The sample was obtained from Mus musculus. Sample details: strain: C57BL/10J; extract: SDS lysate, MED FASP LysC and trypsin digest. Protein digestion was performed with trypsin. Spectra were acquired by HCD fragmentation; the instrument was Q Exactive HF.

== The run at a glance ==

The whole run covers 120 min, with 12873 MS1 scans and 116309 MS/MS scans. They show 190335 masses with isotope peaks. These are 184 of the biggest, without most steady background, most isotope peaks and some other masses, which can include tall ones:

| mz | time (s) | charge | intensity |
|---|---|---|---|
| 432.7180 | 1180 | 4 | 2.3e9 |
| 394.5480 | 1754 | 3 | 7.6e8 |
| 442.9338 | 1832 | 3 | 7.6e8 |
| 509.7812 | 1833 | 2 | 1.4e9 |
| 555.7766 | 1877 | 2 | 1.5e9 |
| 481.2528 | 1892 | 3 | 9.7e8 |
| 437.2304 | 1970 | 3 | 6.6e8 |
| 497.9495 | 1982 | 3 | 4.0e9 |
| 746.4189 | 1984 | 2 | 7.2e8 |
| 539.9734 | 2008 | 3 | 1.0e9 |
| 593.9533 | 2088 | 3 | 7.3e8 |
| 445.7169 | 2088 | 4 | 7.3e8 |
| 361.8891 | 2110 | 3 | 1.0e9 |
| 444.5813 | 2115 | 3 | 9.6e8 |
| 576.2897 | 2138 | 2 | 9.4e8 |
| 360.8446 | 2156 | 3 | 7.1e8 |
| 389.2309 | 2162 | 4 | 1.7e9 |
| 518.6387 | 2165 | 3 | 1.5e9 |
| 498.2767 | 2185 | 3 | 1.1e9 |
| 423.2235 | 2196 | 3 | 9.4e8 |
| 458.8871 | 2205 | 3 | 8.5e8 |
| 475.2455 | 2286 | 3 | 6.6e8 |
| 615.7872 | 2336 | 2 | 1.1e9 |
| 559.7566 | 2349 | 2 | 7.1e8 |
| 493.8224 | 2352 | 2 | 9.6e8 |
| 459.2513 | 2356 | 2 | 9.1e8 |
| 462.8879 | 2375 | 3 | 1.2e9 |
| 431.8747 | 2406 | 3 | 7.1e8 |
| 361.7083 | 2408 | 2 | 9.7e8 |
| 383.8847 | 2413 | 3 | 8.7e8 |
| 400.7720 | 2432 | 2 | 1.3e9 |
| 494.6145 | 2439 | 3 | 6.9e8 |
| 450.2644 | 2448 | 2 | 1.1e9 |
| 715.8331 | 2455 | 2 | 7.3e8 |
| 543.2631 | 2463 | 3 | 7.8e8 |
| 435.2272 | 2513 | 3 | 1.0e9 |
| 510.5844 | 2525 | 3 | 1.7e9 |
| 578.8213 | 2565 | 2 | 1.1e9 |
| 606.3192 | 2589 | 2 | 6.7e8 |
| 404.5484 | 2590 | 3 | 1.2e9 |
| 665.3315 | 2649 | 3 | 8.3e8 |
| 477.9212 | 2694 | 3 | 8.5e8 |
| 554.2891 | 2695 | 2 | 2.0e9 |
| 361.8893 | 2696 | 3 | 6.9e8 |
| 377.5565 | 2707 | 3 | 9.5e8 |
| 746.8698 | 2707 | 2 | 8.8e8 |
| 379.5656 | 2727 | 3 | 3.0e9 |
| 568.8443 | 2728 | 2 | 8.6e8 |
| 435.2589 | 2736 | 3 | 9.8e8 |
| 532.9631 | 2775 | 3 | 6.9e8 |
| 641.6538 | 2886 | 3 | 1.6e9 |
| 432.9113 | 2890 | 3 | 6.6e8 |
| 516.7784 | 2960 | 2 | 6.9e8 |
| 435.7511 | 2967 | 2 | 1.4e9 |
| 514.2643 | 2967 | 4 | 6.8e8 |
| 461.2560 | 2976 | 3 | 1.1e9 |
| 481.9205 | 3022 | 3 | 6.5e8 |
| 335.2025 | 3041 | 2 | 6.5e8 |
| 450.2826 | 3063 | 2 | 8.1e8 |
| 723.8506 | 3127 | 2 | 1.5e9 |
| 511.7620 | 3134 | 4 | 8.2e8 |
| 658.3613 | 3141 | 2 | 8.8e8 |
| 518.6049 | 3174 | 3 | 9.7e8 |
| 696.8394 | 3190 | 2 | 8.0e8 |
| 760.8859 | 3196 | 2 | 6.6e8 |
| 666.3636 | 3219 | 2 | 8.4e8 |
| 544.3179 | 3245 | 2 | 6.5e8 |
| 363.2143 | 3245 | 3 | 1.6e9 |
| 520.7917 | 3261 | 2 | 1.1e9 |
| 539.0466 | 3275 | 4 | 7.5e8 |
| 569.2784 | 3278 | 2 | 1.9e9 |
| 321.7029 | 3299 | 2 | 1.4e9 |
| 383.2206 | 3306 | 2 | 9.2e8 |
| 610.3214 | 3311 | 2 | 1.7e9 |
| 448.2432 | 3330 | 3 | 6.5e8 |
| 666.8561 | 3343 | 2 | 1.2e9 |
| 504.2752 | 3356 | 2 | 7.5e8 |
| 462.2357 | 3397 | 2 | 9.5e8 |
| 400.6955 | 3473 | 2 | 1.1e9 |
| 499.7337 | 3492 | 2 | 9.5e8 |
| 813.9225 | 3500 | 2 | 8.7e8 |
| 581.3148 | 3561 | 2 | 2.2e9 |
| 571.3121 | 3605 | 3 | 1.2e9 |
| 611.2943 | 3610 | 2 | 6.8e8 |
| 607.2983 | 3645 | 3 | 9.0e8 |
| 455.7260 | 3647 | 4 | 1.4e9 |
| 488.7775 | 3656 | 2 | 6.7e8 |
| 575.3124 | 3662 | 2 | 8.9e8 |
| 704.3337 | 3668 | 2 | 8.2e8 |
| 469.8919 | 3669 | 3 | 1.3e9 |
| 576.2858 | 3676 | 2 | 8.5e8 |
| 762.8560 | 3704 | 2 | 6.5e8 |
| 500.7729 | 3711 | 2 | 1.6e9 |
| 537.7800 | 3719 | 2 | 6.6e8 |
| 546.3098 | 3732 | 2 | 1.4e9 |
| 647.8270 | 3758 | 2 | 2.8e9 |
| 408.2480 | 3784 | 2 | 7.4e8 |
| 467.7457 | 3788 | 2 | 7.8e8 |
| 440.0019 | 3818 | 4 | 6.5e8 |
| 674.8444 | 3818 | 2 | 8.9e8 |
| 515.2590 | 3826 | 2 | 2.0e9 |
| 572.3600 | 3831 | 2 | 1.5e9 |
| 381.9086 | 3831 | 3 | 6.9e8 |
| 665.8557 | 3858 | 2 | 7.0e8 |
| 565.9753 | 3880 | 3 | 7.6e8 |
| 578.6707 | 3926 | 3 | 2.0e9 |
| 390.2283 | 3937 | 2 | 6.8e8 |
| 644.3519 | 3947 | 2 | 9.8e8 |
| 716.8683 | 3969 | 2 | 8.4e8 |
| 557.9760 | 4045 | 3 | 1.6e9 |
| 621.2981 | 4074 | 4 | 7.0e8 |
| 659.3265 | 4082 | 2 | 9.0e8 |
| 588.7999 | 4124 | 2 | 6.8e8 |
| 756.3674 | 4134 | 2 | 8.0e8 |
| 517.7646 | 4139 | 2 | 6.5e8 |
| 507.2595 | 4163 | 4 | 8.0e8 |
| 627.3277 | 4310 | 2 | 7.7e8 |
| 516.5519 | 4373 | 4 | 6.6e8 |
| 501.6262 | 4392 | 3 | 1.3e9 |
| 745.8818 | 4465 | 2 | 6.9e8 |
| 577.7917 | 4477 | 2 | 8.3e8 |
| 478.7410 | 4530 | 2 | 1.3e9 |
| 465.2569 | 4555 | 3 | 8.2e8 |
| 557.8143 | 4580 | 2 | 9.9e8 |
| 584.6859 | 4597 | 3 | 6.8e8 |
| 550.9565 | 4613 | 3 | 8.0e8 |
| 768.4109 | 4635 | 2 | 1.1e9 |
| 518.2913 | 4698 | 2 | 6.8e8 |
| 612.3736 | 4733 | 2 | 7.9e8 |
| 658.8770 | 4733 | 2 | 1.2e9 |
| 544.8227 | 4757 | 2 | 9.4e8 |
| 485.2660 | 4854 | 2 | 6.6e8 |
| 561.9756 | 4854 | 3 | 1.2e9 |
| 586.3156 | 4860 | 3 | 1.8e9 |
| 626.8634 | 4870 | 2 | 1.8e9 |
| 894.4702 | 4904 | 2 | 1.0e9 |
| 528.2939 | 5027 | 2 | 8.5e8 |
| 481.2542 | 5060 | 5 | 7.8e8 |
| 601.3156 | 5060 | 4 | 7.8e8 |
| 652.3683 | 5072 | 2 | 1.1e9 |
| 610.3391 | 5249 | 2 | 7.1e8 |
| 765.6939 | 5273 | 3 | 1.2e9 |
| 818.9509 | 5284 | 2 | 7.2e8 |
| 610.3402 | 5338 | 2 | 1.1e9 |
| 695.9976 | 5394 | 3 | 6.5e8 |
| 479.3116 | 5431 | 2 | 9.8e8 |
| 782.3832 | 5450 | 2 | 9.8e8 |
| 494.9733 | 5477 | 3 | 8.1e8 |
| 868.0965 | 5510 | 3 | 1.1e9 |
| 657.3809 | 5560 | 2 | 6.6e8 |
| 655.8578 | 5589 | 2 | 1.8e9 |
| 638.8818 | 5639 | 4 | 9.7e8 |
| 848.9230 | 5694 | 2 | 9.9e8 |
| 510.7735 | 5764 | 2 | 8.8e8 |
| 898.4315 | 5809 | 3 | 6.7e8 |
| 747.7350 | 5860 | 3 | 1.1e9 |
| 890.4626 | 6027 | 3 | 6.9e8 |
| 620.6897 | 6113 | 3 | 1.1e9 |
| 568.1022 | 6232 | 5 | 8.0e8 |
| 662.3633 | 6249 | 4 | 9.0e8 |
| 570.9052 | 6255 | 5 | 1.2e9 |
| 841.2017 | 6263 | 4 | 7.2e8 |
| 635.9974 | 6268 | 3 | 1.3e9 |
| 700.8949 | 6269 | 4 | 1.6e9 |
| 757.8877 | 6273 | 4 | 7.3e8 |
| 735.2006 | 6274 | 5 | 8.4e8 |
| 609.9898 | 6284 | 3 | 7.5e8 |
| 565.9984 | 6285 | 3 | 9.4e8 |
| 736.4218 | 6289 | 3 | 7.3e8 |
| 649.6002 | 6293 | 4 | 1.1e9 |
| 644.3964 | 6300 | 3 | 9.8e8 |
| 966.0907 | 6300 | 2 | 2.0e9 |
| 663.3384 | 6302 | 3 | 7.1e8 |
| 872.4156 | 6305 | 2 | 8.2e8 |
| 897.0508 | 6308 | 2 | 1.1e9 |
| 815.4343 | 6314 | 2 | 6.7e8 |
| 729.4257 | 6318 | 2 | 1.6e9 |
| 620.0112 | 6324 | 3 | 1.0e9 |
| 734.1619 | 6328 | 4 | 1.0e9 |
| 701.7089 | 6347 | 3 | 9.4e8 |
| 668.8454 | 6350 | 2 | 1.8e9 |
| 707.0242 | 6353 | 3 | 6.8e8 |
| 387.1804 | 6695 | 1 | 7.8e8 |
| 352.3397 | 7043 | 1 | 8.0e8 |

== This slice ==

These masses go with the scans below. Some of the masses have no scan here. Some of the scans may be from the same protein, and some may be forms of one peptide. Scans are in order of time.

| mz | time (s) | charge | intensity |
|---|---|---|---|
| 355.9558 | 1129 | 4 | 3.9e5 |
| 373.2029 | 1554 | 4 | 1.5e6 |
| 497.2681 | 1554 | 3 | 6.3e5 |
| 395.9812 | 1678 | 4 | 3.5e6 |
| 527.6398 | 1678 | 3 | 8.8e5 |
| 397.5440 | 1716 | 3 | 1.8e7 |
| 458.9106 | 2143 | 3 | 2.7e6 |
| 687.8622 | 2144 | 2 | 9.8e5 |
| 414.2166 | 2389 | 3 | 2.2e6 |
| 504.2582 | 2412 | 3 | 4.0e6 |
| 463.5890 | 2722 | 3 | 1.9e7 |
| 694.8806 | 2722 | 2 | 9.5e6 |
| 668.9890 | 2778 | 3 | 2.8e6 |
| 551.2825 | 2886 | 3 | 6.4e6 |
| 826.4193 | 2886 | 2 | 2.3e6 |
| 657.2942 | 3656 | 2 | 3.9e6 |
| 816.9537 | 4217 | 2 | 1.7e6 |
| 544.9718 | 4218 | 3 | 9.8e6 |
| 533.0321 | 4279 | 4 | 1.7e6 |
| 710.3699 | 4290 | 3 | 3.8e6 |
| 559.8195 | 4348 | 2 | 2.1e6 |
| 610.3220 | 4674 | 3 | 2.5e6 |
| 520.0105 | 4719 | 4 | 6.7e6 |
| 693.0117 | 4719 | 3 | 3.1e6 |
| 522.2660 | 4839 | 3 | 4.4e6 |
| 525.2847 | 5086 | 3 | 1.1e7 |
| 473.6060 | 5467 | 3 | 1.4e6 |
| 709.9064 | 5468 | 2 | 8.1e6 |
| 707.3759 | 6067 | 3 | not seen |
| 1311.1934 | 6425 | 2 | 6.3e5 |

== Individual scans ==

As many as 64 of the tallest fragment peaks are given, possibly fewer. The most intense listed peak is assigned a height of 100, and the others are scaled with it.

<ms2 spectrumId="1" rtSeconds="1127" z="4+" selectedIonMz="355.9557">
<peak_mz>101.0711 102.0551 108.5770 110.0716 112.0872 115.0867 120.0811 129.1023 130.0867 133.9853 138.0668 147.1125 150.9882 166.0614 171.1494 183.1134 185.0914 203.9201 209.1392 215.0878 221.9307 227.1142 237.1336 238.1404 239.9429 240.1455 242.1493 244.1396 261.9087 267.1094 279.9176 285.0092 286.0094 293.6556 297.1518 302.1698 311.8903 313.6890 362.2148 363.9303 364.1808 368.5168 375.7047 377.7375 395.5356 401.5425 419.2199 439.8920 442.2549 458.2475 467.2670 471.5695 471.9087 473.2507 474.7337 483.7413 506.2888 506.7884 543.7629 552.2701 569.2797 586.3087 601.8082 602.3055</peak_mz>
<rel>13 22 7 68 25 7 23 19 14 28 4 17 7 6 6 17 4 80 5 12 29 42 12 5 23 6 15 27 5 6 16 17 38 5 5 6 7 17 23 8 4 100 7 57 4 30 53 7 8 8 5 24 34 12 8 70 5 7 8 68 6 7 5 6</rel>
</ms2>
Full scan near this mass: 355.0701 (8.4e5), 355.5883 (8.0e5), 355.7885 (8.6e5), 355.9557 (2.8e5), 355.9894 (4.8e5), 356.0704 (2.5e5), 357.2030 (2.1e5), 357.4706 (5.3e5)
Sequences that fit: {"LQPAGAEPTRPRK": "90%"}
From: Elongin-A (Eloa, Q8CB77)
Annotation:
mz,ion
101.07,imm. Q
102.06,imm. E
112.09,imm. R-NH3
129.10,y1-H2O
130.09,y1-NH3
147.11,y1
242.15,b2
377.74,y6(2+)
442.25,y7(2+)
506.29,y9(2+)

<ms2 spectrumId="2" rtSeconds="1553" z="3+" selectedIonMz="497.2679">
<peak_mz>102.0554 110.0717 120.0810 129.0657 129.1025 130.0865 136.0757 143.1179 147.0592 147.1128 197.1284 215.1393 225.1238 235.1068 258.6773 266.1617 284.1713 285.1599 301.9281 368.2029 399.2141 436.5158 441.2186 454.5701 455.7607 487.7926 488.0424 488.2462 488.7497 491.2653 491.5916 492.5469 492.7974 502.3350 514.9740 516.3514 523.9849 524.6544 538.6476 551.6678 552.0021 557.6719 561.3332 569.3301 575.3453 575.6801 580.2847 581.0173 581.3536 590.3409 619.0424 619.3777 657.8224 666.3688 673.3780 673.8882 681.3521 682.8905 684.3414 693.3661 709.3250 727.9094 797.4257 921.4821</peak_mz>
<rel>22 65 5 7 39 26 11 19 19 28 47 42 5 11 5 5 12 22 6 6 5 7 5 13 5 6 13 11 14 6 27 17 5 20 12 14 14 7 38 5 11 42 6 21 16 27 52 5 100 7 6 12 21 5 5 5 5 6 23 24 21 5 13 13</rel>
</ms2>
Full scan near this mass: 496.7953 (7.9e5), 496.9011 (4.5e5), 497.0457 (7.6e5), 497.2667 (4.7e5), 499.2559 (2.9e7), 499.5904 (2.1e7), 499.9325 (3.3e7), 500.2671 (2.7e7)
Sequences that fit: {"RPNPDILDHERK": "99%"}
From: Serine/arginine repetitive matrix protein 2 (Srrm2, Q8BTI8)
Annotation:
mz,ion
102.06,imm. E
110.07,imm. H
129.10,y1-H2O
130.09,y1-NH3
147.11,y1
285.16,y4(2+)
368.20,b3
399.21,y6(2+)
455.76,y7(2+)
491.27,p-H2O(3+)
491.59,p-NH3(3+)
580.28,b5
684.34,y5
693.37,b6
797.43,y6
921.48,b8

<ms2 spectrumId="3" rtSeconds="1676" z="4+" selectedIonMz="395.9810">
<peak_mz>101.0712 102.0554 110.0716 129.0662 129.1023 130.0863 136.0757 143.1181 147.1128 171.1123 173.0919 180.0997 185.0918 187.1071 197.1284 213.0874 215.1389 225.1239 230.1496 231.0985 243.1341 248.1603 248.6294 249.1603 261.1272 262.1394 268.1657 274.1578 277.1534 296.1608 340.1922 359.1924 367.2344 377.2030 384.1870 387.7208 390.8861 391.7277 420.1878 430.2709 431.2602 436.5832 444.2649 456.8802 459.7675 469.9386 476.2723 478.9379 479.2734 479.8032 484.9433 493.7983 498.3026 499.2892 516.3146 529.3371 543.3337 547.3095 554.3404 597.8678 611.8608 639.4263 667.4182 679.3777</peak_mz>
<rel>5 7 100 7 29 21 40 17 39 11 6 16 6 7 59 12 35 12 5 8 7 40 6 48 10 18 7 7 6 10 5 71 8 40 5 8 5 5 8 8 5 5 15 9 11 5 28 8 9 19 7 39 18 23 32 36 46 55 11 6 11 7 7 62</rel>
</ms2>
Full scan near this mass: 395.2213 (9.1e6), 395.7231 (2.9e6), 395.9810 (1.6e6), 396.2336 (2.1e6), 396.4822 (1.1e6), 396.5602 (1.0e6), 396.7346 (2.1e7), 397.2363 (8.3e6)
Sequences that fit: {"QYRRAVLVVHPDK": "99%"}
From: Cyclin-G-associated kinase (Gak, Q99KY4)
Annotation:
mz,ion
101.07,a1
110.07,imm. H
129.10,y1-H2O
130.09,y1-NH3
136.08,imm. Y
147.11,y1
180.10,y3(2+)
248.63,y4(2+)
262.14,y2
359.19,y3
387.72,b6(2+)
391.73,p-NH3(4+)
444.26,b7(2+)
476.27,int YRR
478.94,b12(3+)
479.27,b12(3+) 13C
493.80,b8(2+)
543.33,b9(2+)
547.31,int YRRA
611.86,b10(2+)

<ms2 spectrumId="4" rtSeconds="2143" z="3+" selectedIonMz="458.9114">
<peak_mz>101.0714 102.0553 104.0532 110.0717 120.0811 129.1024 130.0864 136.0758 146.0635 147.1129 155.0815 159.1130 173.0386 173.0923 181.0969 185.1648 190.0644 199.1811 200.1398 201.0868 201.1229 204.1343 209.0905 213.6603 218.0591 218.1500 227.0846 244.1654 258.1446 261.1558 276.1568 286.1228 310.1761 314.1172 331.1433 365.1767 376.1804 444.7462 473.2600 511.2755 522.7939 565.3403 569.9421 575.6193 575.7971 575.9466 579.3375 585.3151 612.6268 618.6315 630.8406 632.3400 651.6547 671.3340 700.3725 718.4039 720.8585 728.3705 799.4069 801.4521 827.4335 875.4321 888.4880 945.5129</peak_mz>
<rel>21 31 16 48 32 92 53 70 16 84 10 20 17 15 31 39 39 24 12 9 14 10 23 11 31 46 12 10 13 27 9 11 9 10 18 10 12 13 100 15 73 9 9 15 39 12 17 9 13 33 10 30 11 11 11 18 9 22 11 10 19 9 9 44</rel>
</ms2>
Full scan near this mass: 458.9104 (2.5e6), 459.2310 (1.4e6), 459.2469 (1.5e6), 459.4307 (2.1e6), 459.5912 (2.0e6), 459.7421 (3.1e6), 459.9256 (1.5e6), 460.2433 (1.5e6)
Sequences that fit: {"NCLVGSGQRIEAK": "99%"}
From: Translation initiation factor eIF2B subunit gamma (Eif2b3, A0AUM9)
Annotation:
mz,ion
101.07,imm. Q
102.06,imm. E
129.10,y1-H2O
130.09,y1-NH3
147.11,y1
190.06,a2
200.14,y2-H2O
201.12,y2-NH3
218.06,b2
218.15,y2
314.12,b3-NH3
331.14,b3
444.75,y8(2+)
473.26,y9(2+)
522.79,y10(2+)
579.34,y11(2+)
630.84,y12(2+)
801.45,y7
888.49,y8
945.51,y9

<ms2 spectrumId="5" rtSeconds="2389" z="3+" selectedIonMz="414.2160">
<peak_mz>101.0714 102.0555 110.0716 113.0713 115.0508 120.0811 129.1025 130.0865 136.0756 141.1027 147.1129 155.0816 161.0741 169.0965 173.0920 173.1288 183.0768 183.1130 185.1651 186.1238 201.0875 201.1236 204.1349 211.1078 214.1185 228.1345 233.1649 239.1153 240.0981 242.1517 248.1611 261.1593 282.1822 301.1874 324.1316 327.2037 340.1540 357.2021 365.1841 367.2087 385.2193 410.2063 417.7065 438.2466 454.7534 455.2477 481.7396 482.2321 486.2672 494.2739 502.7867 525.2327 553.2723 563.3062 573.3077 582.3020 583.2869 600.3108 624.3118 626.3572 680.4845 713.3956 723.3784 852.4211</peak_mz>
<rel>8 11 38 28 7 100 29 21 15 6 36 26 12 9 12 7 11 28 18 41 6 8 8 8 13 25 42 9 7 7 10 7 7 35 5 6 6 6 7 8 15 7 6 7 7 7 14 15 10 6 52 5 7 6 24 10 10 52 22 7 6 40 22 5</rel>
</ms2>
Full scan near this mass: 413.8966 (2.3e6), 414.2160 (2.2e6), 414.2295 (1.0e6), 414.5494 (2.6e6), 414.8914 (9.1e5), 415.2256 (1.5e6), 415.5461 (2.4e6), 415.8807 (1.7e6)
Sequences that fit: {"FLQEVADHPGK": "99%"}
From: Microtubule-associated tumor suppressor candidate 2 homolog (Mtus2, Q3UHD3)
Annotation:
mz,ion
101.07,imm. Q
102.06,imm. E
110.07,imm. H
120.08,imm. F
129.10,y1-H2O
130.09,y1-NH3
147.11,y1
155.08,int PG
186.12,y2-H2O
204.13,y2
233.16,a2
242.15,int LQ
261.16,b2
301.19,y3
324.13,int ADH
417.71,y8-H2O(2+)
438.25,y4
481.74,y9-H2O(2+)
482.23,y9-NH3(2+)
553.27,y5
624.31,y6
723.38,y7
852.42,y8
Looks chimeric with: EALNVINTHTK, charge 3, m/z 413.90; its peaks: b2 201.09, y2 248.16, y3 385.22, y4 486.27, y5 600.31, y6 713.40

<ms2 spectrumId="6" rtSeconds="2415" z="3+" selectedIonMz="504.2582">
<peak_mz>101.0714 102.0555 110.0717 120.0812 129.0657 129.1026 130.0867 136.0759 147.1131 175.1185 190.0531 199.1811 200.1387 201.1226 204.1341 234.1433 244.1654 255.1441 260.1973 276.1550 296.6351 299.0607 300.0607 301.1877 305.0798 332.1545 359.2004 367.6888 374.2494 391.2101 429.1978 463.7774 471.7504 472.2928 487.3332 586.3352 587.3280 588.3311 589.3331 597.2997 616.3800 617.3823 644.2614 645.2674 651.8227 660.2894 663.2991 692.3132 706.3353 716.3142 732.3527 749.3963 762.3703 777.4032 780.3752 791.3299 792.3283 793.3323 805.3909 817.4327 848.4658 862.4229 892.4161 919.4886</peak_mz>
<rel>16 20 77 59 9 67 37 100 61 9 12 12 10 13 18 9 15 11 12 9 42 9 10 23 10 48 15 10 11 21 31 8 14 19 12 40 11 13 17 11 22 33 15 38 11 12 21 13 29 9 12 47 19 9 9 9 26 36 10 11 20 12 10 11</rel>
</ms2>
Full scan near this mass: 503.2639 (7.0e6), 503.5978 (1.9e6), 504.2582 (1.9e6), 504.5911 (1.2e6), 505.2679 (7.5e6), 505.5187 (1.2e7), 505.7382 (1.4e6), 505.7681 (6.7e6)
Sequences that fit: {"HPGHYAVYNLSPR": "99%"}
From: Cyclin-G-associated kinase (Gak, Q99KY4)
Annotation:
mz,ion
110.07,imm. H
136.08,imm. Y
175.12,y1
255.14,y2-NH3
296.64,b5(2+)
332.15,b6(2+)
359.20,y3
429.20,b4
472.29,y4
586.34,y5
663.30,b6
749.40,y6
762.37,b7
848.47,y7
919.49,y8

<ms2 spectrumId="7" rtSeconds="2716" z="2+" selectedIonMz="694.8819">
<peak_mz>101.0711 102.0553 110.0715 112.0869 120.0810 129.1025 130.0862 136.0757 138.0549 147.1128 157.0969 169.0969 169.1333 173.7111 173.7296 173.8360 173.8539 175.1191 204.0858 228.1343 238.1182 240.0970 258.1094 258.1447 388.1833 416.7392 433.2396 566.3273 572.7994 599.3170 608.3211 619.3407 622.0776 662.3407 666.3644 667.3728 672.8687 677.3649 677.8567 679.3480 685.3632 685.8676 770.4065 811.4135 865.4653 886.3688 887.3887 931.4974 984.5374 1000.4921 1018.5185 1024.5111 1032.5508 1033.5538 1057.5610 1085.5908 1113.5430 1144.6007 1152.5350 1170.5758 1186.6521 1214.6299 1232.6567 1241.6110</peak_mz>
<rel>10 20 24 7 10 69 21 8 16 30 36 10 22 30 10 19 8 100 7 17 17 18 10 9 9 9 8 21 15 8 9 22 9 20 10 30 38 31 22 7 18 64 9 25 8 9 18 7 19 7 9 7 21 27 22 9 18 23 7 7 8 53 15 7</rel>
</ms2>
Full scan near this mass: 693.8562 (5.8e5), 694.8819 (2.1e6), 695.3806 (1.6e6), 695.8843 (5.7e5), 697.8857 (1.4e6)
Sequences that fit: {"GVASGLRETITER": "99%"}
From: PI-PLC X domain-containing protein 3 (Plcxd3, Q8BLJ3)
Annotation:
mz,ion
102.06,imm. E
112.09,imm. R-NH3
129.10,a2
157.10,b2
175.12,y1
228.13,b3
258.14,int VAS
388.18,y3-NH3
572.80,y10-NH3(2+)
599.32,b12-NH3(2+)
608.32,y11-NH3(2+)
619.34,y5
666.36,y12(2+)
685.87,p-H2O(2+)
770.41,b8
984.54,b10
1057.56,y9-NH3
1085.59,b11
1144.60,y10-NH3
1214.63,b12
1232.66,y11

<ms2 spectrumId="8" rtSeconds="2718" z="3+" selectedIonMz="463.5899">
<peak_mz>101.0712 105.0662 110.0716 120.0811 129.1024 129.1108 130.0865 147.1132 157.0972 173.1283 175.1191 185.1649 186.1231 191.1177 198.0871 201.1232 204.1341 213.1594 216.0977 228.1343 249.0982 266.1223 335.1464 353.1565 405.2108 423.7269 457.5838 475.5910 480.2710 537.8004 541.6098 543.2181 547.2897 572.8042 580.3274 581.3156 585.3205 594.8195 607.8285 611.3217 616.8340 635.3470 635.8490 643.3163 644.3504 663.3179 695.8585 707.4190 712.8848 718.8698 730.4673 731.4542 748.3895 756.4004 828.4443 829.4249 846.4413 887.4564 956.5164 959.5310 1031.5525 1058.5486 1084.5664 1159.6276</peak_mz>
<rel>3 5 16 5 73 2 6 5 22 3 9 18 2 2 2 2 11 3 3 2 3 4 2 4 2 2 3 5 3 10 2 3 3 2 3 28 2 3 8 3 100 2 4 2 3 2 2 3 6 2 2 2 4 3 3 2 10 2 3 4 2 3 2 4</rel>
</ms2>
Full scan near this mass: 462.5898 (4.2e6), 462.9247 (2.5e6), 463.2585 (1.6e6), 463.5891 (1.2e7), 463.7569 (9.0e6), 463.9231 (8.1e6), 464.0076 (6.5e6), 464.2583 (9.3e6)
Same neutral mass as scan 7, at another charge and at about the same time. The peaks in common include that scan's b2, b3 and y1.
Sequences that fit: {"GVASGLRETITER": "99%"}
From: PI-PLC X domain-containing protein 3 (Plcxd3, Q8BLJ3)
Annotation:
mz,ion
129.10,a2
157.10,b2
175.12,y1
198.09,int ASG-H2O
216.10,int ASG
228.13,b3
405.21,y3
457.58,p-H2O(3+)
537.80,y9(2+)
572.80,y10-NH3(2+)
581.32,y10(2+)
607.83,b12(2+)
616.83,y11(2+)
748.39,y6
887.46,y7-NH3

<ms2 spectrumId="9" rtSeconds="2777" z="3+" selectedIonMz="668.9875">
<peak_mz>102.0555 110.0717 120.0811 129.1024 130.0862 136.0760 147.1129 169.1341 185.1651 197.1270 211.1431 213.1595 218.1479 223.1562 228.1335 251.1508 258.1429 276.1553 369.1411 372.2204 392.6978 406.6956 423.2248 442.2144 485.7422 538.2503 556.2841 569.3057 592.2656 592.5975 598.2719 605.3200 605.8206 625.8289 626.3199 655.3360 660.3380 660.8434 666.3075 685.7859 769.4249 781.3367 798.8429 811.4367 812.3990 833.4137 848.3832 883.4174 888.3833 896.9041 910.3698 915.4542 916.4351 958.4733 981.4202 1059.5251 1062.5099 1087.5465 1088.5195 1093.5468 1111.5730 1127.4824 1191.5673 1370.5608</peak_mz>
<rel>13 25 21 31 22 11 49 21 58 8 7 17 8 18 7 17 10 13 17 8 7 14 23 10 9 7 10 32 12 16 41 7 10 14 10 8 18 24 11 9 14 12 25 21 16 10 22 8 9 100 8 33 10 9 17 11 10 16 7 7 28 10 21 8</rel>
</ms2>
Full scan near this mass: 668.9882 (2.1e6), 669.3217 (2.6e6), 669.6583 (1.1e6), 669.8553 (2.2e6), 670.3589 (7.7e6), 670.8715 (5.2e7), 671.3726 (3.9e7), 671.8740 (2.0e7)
Sequences that fit: {"LVPVERNSEAEDQDFEK": "99%"}
From: Elongin-A (Eloa, Q8CB77)
Annotation:
mz,ion
102.06,imm. E
120.08,imm. F
129.10,y1-H2O
130.09,y1-NH3
147.11,y1
185.17,a2
213.16,b2
258.14,y2-H2O
276.16,y2
423.22,y3
538.25,y4
598.27,y15(3+)
666.31,y5
781.34,y6
798.84,y13(2+)
848.38,y14(2+)
888.38,y15-NH3(2+)
896.90,y15(2+)
910.37,y7
981.42,y8

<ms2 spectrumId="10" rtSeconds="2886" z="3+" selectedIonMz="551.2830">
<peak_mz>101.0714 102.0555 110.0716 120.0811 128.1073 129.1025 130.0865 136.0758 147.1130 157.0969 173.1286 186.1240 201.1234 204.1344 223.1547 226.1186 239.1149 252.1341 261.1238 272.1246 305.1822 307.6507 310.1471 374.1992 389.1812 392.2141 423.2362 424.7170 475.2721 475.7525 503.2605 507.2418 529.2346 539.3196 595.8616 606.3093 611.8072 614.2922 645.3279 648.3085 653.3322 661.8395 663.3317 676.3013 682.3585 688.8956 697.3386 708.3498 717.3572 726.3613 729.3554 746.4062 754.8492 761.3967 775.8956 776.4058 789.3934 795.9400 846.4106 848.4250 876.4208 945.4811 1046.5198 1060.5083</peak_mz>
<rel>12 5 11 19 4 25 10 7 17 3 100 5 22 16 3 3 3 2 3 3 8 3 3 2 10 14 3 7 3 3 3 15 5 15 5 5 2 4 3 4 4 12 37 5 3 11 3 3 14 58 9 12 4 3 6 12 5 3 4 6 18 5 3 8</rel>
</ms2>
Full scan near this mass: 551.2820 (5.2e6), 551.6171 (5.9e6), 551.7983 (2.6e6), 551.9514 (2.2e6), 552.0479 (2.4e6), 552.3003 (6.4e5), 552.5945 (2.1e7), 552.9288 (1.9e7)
Sequences that fit: {"TVEQRDFIGVDSTGK": "99%"}
From: Translation initiation factor eIF2B subunit gamma (Eif2b3, A0AUM9)
Annotation:
mz,ion
101.07,imm. Q
102.06,imm. E
120.08,imm. F
129.10,y1-H2O
130.09,y1-NH3
147.11,y1
157.10,int GV
173.13,a2
186.12,y2-H2O
201.12,b2
204.13,y2
272.12,int GVD
305.18,y3
374.20,y4-H2O
392.21,y4
507.24,y5
529.23,int EQRD
606.31,y6
653.33,y12-NH3(2+)
661.84,y12(2+)
663.33,y7
717.36,y13-H2O(2+)
726.36,y13(2+)
729.36,b6
775.90,y14(2+)
848.43,a7
876.42,b7
1046.52,b9

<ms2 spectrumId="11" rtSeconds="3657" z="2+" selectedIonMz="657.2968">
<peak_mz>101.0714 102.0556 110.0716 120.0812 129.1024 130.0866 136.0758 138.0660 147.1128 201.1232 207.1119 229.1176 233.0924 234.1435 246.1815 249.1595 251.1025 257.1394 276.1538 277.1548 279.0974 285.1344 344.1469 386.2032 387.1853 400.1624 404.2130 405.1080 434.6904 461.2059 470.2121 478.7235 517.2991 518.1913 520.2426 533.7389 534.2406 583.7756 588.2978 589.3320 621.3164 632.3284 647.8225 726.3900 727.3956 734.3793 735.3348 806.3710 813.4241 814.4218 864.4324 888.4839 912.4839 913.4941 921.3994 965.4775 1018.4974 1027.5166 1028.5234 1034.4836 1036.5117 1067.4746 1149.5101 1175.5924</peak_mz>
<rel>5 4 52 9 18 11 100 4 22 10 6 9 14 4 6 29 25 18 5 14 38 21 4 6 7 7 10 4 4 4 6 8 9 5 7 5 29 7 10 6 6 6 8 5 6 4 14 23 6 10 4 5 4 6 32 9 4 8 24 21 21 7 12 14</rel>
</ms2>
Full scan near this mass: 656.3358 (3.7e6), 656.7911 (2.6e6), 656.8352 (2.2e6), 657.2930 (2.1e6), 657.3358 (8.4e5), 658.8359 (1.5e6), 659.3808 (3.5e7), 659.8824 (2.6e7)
Sequences that fit: {"YDLDACDIQEK via the M+1 peak": "99%"}
From: Cyclin-G-associated kinase (Gak, Q99KY4)
Annotation:
mz,ion
101.07,imm. Q
102.06,imm. E
129.10,y1-H2O
130.09,y1-NH3
136.08,imm. Y
147.11,y1
201.12,int DL-CO
229.12,int DL
251.10,a2
276.15,y2
279.10,b2
344.15,int DLD
386.20,y3-H2O
387.19,y3-NH3
404.21,y3
405.11,int DACD
461.21,y8(2+)
517.30,y4
632.33,y5
735.33,y6
806.37,y7
921.40,y8
1034.48,y9
1149.51,y10

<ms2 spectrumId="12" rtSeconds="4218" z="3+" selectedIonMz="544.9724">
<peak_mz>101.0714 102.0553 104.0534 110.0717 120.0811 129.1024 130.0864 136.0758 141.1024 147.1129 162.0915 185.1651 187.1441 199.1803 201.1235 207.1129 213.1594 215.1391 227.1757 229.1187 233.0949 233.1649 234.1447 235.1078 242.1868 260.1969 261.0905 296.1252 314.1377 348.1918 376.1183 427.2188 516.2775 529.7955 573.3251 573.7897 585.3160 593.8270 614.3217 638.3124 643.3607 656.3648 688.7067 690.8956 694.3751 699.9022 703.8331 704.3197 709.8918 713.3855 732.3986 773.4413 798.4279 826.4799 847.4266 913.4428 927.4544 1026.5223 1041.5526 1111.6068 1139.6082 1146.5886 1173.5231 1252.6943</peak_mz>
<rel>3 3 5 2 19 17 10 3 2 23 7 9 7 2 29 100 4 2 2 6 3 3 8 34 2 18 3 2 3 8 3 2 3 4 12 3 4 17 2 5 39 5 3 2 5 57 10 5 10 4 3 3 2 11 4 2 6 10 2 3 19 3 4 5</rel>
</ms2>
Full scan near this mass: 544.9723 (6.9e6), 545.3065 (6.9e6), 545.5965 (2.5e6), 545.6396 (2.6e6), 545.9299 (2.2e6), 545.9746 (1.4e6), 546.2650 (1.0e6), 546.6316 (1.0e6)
Sequences that fit: {"SFLVQSRLEPSELK": "99%"}
From: Serine/arginine repetitive matrix protein 2 (Srrm2, Q8BTI8)
Annotation:
mz,ion
101.07,imm. Q
102.06,imm. E
120.08,imm. F
129.10,y1-H2O
130.09,y1-NH3
147.11,y1
185.17,int LV-CO
207.11,a2
213.16,int LV
235.11,b2
242.19,y2-H2O
260.20,y2
296.13,int EPS-H2O
314.14,int EPS
348.19,b3
427.22,int LEPS
529.80,y9(2+)
573.33,y5
585.32,y10-NH3(2+)
593.83,y10(2+)
614.32,b11-NH3(2+)
643.36,y11(2+)
690.90,y12-H2O(2+)
699.90,y12(2+)
773.44,y13(2+)
798.43,y7-NH3
1041.55,y9-NH3

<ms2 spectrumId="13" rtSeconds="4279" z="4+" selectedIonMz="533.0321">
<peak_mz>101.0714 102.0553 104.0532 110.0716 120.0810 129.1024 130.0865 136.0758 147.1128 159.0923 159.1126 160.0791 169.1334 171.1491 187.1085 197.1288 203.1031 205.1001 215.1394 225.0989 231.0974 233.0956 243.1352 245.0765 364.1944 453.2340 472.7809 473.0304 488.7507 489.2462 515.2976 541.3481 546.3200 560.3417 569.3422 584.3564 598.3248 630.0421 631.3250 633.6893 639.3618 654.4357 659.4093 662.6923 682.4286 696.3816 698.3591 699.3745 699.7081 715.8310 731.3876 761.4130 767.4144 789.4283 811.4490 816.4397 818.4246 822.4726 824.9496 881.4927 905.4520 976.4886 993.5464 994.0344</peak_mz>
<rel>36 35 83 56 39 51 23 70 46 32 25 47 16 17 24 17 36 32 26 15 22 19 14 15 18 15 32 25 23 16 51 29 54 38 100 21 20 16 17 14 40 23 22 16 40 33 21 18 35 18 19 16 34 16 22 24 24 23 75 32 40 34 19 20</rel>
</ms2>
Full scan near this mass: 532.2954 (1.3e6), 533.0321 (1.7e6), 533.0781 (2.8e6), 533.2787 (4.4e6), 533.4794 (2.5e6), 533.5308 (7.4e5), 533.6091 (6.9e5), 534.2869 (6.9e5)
Sequences that fit: {"ERLGLIQEDVASSCIPRDK": "90%"}
From: Serine/arginine repetitive matrix protein 2 (Srrm2, Q8BTI8)
Annotation:
mz,ion
101.07,imm. Q
102.06,a1
129.10,y1-H2O
130.09,y1-NH3
147.11,y1
453.23,y8(2+)
488.75,y9(2+)
515.30,y4
541.35,a5
569.34,b5
654.44,a6
682.43,b6
715.83,y13-NH3(2+)
731.39,y6
818.42,y7
905.45,y8
976.49,y9

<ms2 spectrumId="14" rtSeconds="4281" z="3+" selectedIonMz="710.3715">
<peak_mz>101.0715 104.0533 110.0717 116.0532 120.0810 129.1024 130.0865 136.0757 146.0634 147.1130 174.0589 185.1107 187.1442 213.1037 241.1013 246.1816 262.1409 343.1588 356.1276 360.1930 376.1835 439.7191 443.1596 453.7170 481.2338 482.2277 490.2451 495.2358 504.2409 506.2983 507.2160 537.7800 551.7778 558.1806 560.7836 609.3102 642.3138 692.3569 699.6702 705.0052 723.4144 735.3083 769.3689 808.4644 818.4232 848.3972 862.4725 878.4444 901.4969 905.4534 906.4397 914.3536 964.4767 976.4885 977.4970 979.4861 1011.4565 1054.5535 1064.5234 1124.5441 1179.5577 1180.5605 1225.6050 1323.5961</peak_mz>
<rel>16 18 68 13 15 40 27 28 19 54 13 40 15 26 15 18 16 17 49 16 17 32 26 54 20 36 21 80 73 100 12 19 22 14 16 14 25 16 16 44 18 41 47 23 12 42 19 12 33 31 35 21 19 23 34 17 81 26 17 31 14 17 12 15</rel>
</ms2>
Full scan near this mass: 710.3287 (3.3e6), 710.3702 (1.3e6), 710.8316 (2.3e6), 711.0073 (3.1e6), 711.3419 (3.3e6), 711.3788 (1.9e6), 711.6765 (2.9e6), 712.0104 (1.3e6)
Same neutral mass as scan 13, in a different charge state and at about the same time. The peaks in common include scan 13's y1, y7, y8 and y9.
Sequences that fit: {"ERLGLIQEDVASSCIPRDK": "90%"}
From: Serine/arginine repetitive matrix protein 2 (Srrm2, Q8BTI8)
Annotation:
mz,ion
101.07,imm. Q
129.10,y1-H2O
130.09,y1-NH3
147.11,y1
262.14,y2
818.42,y7
905.45,y8
976.49,y9
1054.55,b9

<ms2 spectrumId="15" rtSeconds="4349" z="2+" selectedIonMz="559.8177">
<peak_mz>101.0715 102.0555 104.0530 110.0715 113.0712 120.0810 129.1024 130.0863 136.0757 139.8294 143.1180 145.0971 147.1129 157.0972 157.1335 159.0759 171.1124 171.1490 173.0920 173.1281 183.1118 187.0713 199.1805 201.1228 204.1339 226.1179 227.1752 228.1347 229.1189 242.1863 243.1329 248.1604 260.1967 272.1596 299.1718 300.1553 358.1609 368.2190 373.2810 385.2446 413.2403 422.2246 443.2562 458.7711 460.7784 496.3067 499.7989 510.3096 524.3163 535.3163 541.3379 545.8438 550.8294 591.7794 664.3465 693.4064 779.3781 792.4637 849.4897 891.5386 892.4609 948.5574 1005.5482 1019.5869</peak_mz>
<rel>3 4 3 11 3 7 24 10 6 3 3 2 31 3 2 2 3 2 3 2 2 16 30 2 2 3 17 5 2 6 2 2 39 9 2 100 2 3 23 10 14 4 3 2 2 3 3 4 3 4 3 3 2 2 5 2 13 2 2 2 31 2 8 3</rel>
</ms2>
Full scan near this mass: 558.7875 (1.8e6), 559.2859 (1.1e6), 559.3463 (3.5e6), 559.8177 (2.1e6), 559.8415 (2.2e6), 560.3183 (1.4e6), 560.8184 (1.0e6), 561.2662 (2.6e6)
Sequences that fit: {"ILLDELSSTK": "99%"}
From: Protein prenyltransferase alpha subunit repeat containing 1 (Ptar1, A0A494B9V8)
Annotation:
mz,ion
102.06,imm. E
129.10,y1-H2O
130.09,y1-NH3
147.11,y1
199.18,a2
227.18,b2
248.16,y2
358.16,int LDE
422.22,y4
664.35,y6
779.38,y7
892.46,y8
1005.55,y9

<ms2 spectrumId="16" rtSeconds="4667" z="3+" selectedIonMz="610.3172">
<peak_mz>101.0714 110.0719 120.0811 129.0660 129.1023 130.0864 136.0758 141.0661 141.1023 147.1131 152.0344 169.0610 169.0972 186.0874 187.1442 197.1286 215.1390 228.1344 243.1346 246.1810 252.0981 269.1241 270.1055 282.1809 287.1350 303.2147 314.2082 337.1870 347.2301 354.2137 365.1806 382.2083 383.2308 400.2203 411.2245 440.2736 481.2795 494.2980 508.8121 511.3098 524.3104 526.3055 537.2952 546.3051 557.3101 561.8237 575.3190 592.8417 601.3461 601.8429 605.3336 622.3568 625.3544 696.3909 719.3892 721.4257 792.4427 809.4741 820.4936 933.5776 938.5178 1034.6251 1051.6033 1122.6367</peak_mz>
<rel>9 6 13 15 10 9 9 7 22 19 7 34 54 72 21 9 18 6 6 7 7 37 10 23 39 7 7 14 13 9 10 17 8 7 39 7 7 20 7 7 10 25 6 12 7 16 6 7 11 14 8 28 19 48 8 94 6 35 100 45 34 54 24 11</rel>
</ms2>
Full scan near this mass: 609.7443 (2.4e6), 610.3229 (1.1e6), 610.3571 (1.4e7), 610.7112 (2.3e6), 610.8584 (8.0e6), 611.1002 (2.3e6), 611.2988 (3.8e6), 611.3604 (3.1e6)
Sequences that fit: {"LSGHPNIVQFCSAASIGK": "60%", "none of these": "40%"}
From: Cyclin-G-associated kinase (Gak, Q99KY4), if the peptide is right
Annotation:
mz,ion
101.07,imm. Q
110.07,imm. H
120.08,imm. F
129.10,y1-H2O
130.09,y1-NH3
147.11,y1
719.39,b7
Looks chimeric with: GQTLVVQFTVK, charge 2, m/z 610.36; its peaks: b2 186.09, y2 246.18, b3 287.14, y3 347.23, b4 400.22, y4 494.30, y5 622.36, y6 721.43, y7 820.49, y8 933.58, y9 1034.63

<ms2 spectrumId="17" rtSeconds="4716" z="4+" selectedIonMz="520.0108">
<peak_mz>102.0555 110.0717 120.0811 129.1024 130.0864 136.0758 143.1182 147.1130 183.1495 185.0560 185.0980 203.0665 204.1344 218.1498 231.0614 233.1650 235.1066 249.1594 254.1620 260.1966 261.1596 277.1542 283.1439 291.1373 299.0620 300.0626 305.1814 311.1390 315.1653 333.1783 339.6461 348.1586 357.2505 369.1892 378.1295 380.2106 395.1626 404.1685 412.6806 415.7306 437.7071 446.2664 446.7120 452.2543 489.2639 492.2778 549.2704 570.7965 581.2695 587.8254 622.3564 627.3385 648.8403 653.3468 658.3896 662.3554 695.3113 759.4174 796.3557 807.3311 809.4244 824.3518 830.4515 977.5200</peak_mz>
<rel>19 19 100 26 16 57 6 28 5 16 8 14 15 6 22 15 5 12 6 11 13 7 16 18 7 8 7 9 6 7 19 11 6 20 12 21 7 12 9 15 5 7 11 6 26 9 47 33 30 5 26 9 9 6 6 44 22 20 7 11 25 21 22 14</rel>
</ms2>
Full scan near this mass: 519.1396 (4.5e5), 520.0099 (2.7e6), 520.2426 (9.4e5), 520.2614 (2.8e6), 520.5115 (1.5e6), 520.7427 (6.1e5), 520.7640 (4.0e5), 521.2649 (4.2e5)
Sequences that fit: {"PRDPDNELYFAHGLFSAK": "99%"}
From: PI-PLC X domain-containing protein 3 (Plcxd3, Q8BLJ3)
Annotation:
mz,ion
102.06,imm. E
110.07,imm. H
120.08,imm. F
129.10,y1-H2O
130.09,y1-NH3
136.08,imm. Y
147.11,y1
185.10,b3(2+)
218.15,y2
233.17,int LF-CO
235.11,int FS
249.16,int LY-CO
254.16,b2
261.16,int LF
277.15,int LY
283.14,int YF-CO
291.14,b5(2+)
305.18,y3
311.14,int YF
339.65,b6-NH3(2+)
348.16,b6(2+)
369.19,b3
380.21,y7(2+)
404.17,b7-NH3(2+)
412.68,b7(2+)
415.73,y8(2+)
452.25,y4
489.26,y9(2+)
570.80,y10(2+)
581.27,b5
622.36,y6
627.34,y11(2+)
695.31,b6
759.42,y7
796.36,a7
807.33,b7-NH3
824.35,b7
830.45,y8
977.52,y9

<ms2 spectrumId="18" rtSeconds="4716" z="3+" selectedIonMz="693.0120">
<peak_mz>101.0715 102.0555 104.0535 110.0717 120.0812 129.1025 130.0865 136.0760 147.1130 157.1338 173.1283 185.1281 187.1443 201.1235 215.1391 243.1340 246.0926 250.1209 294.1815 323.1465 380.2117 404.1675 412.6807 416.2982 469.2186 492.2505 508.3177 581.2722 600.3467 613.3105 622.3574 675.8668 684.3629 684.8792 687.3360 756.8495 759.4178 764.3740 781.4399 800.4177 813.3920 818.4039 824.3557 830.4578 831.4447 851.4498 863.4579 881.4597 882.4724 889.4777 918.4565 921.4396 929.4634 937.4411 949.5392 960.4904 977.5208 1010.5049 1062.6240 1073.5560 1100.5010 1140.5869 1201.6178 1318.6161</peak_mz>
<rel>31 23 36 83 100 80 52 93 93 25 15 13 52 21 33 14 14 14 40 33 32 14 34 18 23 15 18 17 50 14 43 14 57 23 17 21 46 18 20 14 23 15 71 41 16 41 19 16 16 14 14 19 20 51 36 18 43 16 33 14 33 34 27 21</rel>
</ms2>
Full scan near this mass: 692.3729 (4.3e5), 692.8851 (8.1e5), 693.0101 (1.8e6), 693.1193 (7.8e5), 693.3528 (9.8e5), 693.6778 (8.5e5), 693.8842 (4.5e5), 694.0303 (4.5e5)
Same neutral mass as scan 17, in a different charge state and at about the same time. The peaks in common include scan 17's b7, b7(2+), y1, y6, y7, y7(2+), y8 and y9.
Sequences that fit: {"PRDPDNELYFAHGLFSAK": "99%"}
From: PI-PLC X domain-containing protein 3 (Plcxd3, Q8BLJ3)
Annotation:
mz,ion
102.06,imm. E
110.07,imm. H
120.08,imm. F
129.10,y1-H2O
130.09,y1-NH3
136.08,imm. Y
147.11,y1
201.12,y2-NH3
215.14,int EL-CO
243.13,int EL
380.21,y7(2+)
404.17,b7-NH3(2+)
412.68,b7(2+)
469.22,b8(2+)
581.27,b5
622.36,y6
687.34,p-NH3(3+)
756.85,b13(2+)
759.42,y7
813.39,b14(2+)
824.36,b7
830.46,y8
921.44,b16-H2O(2+)
937.44,b8
960.49,y9-NH3
977.52,y9
1100.50,b9
1140.59,y10
1318.62,b11

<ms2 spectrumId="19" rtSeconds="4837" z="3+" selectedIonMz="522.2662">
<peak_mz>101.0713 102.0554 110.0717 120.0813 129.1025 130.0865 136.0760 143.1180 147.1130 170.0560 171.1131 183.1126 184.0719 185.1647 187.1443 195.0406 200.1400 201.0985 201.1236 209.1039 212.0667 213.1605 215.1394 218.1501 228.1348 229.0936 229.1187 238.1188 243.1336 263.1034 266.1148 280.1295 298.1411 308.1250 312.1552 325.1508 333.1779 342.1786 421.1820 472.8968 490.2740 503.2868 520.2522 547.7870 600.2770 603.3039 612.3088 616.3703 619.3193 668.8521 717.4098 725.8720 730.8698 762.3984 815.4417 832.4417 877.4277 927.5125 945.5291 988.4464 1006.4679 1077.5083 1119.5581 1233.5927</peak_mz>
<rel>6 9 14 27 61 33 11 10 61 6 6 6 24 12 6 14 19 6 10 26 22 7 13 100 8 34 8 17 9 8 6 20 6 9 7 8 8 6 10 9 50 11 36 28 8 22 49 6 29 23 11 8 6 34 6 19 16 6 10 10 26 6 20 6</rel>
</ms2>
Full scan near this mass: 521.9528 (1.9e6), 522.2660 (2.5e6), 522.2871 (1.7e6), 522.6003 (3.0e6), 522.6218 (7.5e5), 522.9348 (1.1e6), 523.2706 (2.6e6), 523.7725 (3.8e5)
Sequences that fit: {"NNIEDVRMFLDAK": "99%"}
From: Cyclin-G-associated kinase (Gak, Q99KY4)
Annotation:
mz,ion
102.06,imm. E
120.08,imm. F
129.10,y1-H2O
130.09,y1-NH3
147.11,y1
200.14,y2-H2O
201.10,a2
201.12,y2-NH3
212.07,b2-NH3
215.14,int IE-CO
218.15,y2
228.13,int NI
229.09,b2
229.12,int LD
243.13,int IE
325.15,b3-NH3
333.18,y3
342.18,b3
490.27,y8(2+)
547.79,y9(2+)
603.30,y10-H2O(2+)
612.31,y10(2+)
668.85,y11(2+)
725.87,y12(2+)

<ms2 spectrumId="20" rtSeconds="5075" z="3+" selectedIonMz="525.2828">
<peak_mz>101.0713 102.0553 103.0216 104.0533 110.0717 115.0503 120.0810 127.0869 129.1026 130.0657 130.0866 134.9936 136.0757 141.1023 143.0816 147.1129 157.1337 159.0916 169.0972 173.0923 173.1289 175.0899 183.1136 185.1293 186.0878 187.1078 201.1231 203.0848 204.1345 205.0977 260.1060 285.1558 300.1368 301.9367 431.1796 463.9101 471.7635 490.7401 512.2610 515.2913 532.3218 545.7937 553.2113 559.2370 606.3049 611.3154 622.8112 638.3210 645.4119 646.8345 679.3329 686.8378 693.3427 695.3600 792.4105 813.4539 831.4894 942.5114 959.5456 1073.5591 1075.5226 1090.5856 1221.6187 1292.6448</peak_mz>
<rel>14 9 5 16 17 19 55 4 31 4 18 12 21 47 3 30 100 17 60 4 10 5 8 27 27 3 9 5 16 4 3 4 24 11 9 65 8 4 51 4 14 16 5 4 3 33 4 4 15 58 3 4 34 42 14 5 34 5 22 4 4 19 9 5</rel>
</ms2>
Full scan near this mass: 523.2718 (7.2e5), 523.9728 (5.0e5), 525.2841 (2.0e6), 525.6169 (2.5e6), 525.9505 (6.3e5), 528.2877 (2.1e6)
Sequences that fit: {"ALPAMMQWIRTQK": "99%"}
From: PI-PLC X domain-containing protein 3 (Plcxd3, Q8BLJ3)
Annotation:
mz,ion
101.07,imm. Q
104.05,imm. M
129.10,y1-H2O
130.09,y1-NH3
141.10,int PA-CO
147.11,y1
157.13,a2
159.09,imm. W
169.10,int PA
175.09,int AM-CO
185.13,b2
203.08,int AM
260.11,int MQ
300.14,int PAM
431.18,int PAMM
463.91,y11(3+)
471.76,y7-NH3(2+)
515.29,y4-NH3
532.32,y4
545.79,y8(2+)
559.24,int PAMMQ
611.32,y9(2+)
638.32,y10-NH3(2+)
645.41,y5
646.83,y10(2+)
686.84,y11-NH3(2+)
695.36,y11(2+)
831.49,y6
942.51,y7-NH3
959.55,y7
1073.56,y8-NH3
1090.59,y8
1221.62,y9
1292.64,y10

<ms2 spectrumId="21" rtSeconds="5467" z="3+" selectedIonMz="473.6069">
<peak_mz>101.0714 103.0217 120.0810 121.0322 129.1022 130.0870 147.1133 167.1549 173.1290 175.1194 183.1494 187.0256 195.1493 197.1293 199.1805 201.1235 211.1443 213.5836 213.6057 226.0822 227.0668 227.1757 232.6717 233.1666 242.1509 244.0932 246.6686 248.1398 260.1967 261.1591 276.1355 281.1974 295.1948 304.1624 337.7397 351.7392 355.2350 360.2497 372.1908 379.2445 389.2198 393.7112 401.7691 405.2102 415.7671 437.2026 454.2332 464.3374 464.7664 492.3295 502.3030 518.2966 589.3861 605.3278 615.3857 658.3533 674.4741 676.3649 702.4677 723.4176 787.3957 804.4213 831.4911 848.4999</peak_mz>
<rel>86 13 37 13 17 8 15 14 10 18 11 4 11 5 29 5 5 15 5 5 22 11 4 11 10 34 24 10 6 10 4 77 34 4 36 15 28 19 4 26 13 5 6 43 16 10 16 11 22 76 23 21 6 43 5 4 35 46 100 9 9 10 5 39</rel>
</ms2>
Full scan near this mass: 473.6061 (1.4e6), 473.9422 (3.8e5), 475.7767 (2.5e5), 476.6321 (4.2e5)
Sequences that fit: {"LIQFLQASITER": "99%"}
From: PI-PLC X domain-containing protein 3 (Plcxd3, Q8BLJ3)
Annotation:
mz,ion
101.07,imm. Q
120.08,imm. F
175.12,y1
199.18,a2
227.18,b2
304.16,y2
355.24,b3
389.22,int IQF
393.71,y7-H2O(2+)
405.21,y3
502.30,b4
518.30,y4
605.33,y5
615.39,b5
658.35,y6-H2O
676.36,y6
787.40,y7-NH3
804.42,y7

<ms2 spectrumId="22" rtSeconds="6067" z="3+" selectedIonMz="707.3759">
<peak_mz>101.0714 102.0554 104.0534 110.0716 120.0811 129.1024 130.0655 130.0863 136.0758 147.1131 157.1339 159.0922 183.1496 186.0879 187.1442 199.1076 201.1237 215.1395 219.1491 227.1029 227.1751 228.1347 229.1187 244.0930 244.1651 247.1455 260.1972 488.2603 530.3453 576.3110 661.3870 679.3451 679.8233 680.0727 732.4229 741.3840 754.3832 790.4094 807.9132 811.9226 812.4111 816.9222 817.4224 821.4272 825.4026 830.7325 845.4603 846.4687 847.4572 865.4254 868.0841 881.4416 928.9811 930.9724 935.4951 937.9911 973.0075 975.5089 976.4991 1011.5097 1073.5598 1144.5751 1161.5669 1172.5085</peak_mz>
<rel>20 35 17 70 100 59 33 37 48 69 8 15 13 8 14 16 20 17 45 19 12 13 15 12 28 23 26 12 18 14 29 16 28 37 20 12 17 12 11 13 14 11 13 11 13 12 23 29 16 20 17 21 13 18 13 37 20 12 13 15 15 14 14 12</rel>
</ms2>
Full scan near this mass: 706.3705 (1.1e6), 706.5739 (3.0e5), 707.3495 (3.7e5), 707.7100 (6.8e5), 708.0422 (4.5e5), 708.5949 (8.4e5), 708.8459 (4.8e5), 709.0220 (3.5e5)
Sequences that fit: {"RLLFMANEADLDEELVIK via the M+1 peak": "99%"}
From: Translation initiation factor eIF2B subunit gamma (Eif2b3, A0AUM9)
Annotation:
mz,ion
102.06,imm. E
104.05,imm. M
120.08,imm. F
129.10,y1-H2O
130.09,y1-NH3
147.11,y1
260.20,y2
488.26,b8(2+)
530.35,b4
661.39,b5
732.42,b6
845.46,y7
846.47,b7
973.01,y17-H2O(2+)
975.51,b8
1161.57,b10

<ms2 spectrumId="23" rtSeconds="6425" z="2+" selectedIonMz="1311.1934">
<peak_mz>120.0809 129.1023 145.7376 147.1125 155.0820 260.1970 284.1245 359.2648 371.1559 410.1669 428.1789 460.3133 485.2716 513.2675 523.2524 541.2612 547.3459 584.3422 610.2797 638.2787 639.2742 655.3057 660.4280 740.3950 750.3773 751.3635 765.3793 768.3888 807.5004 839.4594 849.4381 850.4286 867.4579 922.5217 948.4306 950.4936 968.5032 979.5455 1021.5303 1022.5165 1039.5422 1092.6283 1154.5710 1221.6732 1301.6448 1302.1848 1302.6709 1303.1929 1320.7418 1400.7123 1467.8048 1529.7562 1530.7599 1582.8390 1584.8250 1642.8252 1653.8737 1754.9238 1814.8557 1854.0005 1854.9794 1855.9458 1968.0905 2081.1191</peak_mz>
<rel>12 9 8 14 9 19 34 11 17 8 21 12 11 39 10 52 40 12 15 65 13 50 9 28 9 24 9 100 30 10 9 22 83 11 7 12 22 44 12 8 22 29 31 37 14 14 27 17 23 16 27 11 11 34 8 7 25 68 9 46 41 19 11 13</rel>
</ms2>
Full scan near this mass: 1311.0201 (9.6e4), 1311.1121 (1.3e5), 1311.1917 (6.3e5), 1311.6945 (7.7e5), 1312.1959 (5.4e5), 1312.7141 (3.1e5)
Sequences that fit: {"PGESGINIVTADFVELGDFISTVIK": "99%"}
From: PI-PLC X domain-containing protein 3 (Plcxd3, Q8BLJ3)
Annotation:
mz,ion
120.08,imm. F
129.10,y1-H2O
147.11,y1
155.08,b2
260.20,y2
284.12,b3
359.26,y3
371.16,b4
410.17,b5-H2O
428.18,b5
460.31,y4
513.27,a6
523.25,b6-H2O
541.26,b6
547.35,y5
638.28,b7-NH3
655.31,b7
660.43,y6
740.40,a8
750.38,b8-H2O
751.36,b8-NH3
768.39,b8
807.50,y7
839.46,a9
850.43,b9-NH3
867.46,b9
922.52,y8
950.49,b10-H2O
968.50,b10
979.55,y9
1021.53,b11-H2O
1022.52,b11-NH3
1039.54,b11
1092.63,y10
1154.57,b12
1221.67,y11
1301.64,b13
1302.18,p-H2O(2+)
1302.67,p-NH3(2+)
1320.74,y12
1400.71,b14
1467.80,y13
1529.76,b15
1530.76,b15 13C
1582.84,y14
1642.83,b16
1653.87,y15
1754.92,y16
1854.00,y17
2081.12,y19

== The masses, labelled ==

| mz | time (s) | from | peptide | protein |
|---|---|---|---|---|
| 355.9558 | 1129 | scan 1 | LQPAGAEPTRPRK | Eloa |
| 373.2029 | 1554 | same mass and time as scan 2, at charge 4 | RPNPDILDHERK | Srrm2 |
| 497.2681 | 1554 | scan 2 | RPNPDILDHERK | Srrm2 |
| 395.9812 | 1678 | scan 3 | QYRRAVLVVHPDK | Gak |
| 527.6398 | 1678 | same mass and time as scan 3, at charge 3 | QYRRAVLVVHPDK | Gak |
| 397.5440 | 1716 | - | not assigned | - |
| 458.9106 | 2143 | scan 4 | NCLVGSGQRIEAK | Eif2b3 |
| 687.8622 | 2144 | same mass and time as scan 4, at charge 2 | NCLVGSGQRIEAK | Eif2b3 |
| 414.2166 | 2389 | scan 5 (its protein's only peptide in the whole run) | FLQEVADHPGK | Mtus2 (rests on one peptide) |
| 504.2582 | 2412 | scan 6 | HPGHYAVYNLSPR | Gak |
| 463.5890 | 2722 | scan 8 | GVASGLRETITER | Plcxd3 |
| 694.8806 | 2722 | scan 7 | GVASGLRETITER | Plcxd3 |
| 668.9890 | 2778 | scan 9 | LVPVERNSEAEDQDFEK | Eloa |
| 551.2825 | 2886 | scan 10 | TVEQRDFIGVDSTGK | Eif2b3 |
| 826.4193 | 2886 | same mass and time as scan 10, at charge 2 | TVEQRDFIGVDSTGK | Eif2b3 |
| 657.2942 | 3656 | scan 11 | YDLDACDIQEK via the M+1 peak | Gak |
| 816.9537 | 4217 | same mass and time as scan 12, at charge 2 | SFLVQSRLEPSELK | Srrm2 |
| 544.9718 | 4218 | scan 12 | SFLVQSRLEPSELK | Srrm2 |
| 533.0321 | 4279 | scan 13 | ERLGLIQEDVASSCIPRDK | Srrm2 |
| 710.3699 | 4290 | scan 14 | ERLGLIQEDVASSCIPRDK | Srrm2 |
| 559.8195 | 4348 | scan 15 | ILLDELSSTK | Ptar1 |
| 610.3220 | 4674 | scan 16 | LSGHPNIVQFCSAASIGK (uncertain) | Gak, if the peptide is right |
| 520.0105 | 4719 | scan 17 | PRDPDNELYFAHGLFSAK | Plcxd3 |
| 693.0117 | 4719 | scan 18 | PRDPDNELYFAHGLFSAK | Plcxd3 |
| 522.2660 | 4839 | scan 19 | NNIEDVRMFLDAK | Gak |
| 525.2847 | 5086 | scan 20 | ALPAMMQWIRTQK | Plcxd3 |
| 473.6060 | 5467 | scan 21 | LIQFLQASITER | Plcxd3 |
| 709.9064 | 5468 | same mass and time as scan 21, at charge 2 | LIQFLQASITER | Plcxd3 |
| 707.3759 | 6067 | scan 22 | RLLFMANEADLDEELVIK via the M+1 peak | Eif2b3 |
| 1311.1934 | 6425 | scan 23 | PGESGINIVTADFVELGDFISTVIK | Plcxd3 |

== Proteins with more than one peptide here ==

- Scans 1 and 9: 2 peptides of Elongin-A (Eloa, Q8CB77). These scans cover residues 75-91 and 461-473 of its 773 residues.
- Scans 2, 12, 13 and 14: 3 peptides of Serine/arginine repetitive matrix protein 2 (Srrm2, Q8BTI8). These scans cover residues 52-63 and 1117-1149 of its 2703 residues.
- Scans 3, 6, 11 and 19: 4 peptides of Cyclin-G-associated kinase (Gak, Q99KY4). These scans cover residues 431-456, 684-694 and 1260-1272 of its 1305 residues. Scan 16 may belong here too.
- Scans 4, 10 and 22: 3 peptides of Translation initiation factor eIF2B subunit gamma (Eif2b3, A0AUM9). These scans cover residues 64-96 and 336-348 of its 365 residues.
- Scans 7, 8, 17, 18, 20, 21 and 23: 5 peptides of PI-PLC X domain-containing protein 3 (Plcxd3, Q8BLJ3). These scans cover residues 103-120, 225-236 and 259-309 of its 321 residues.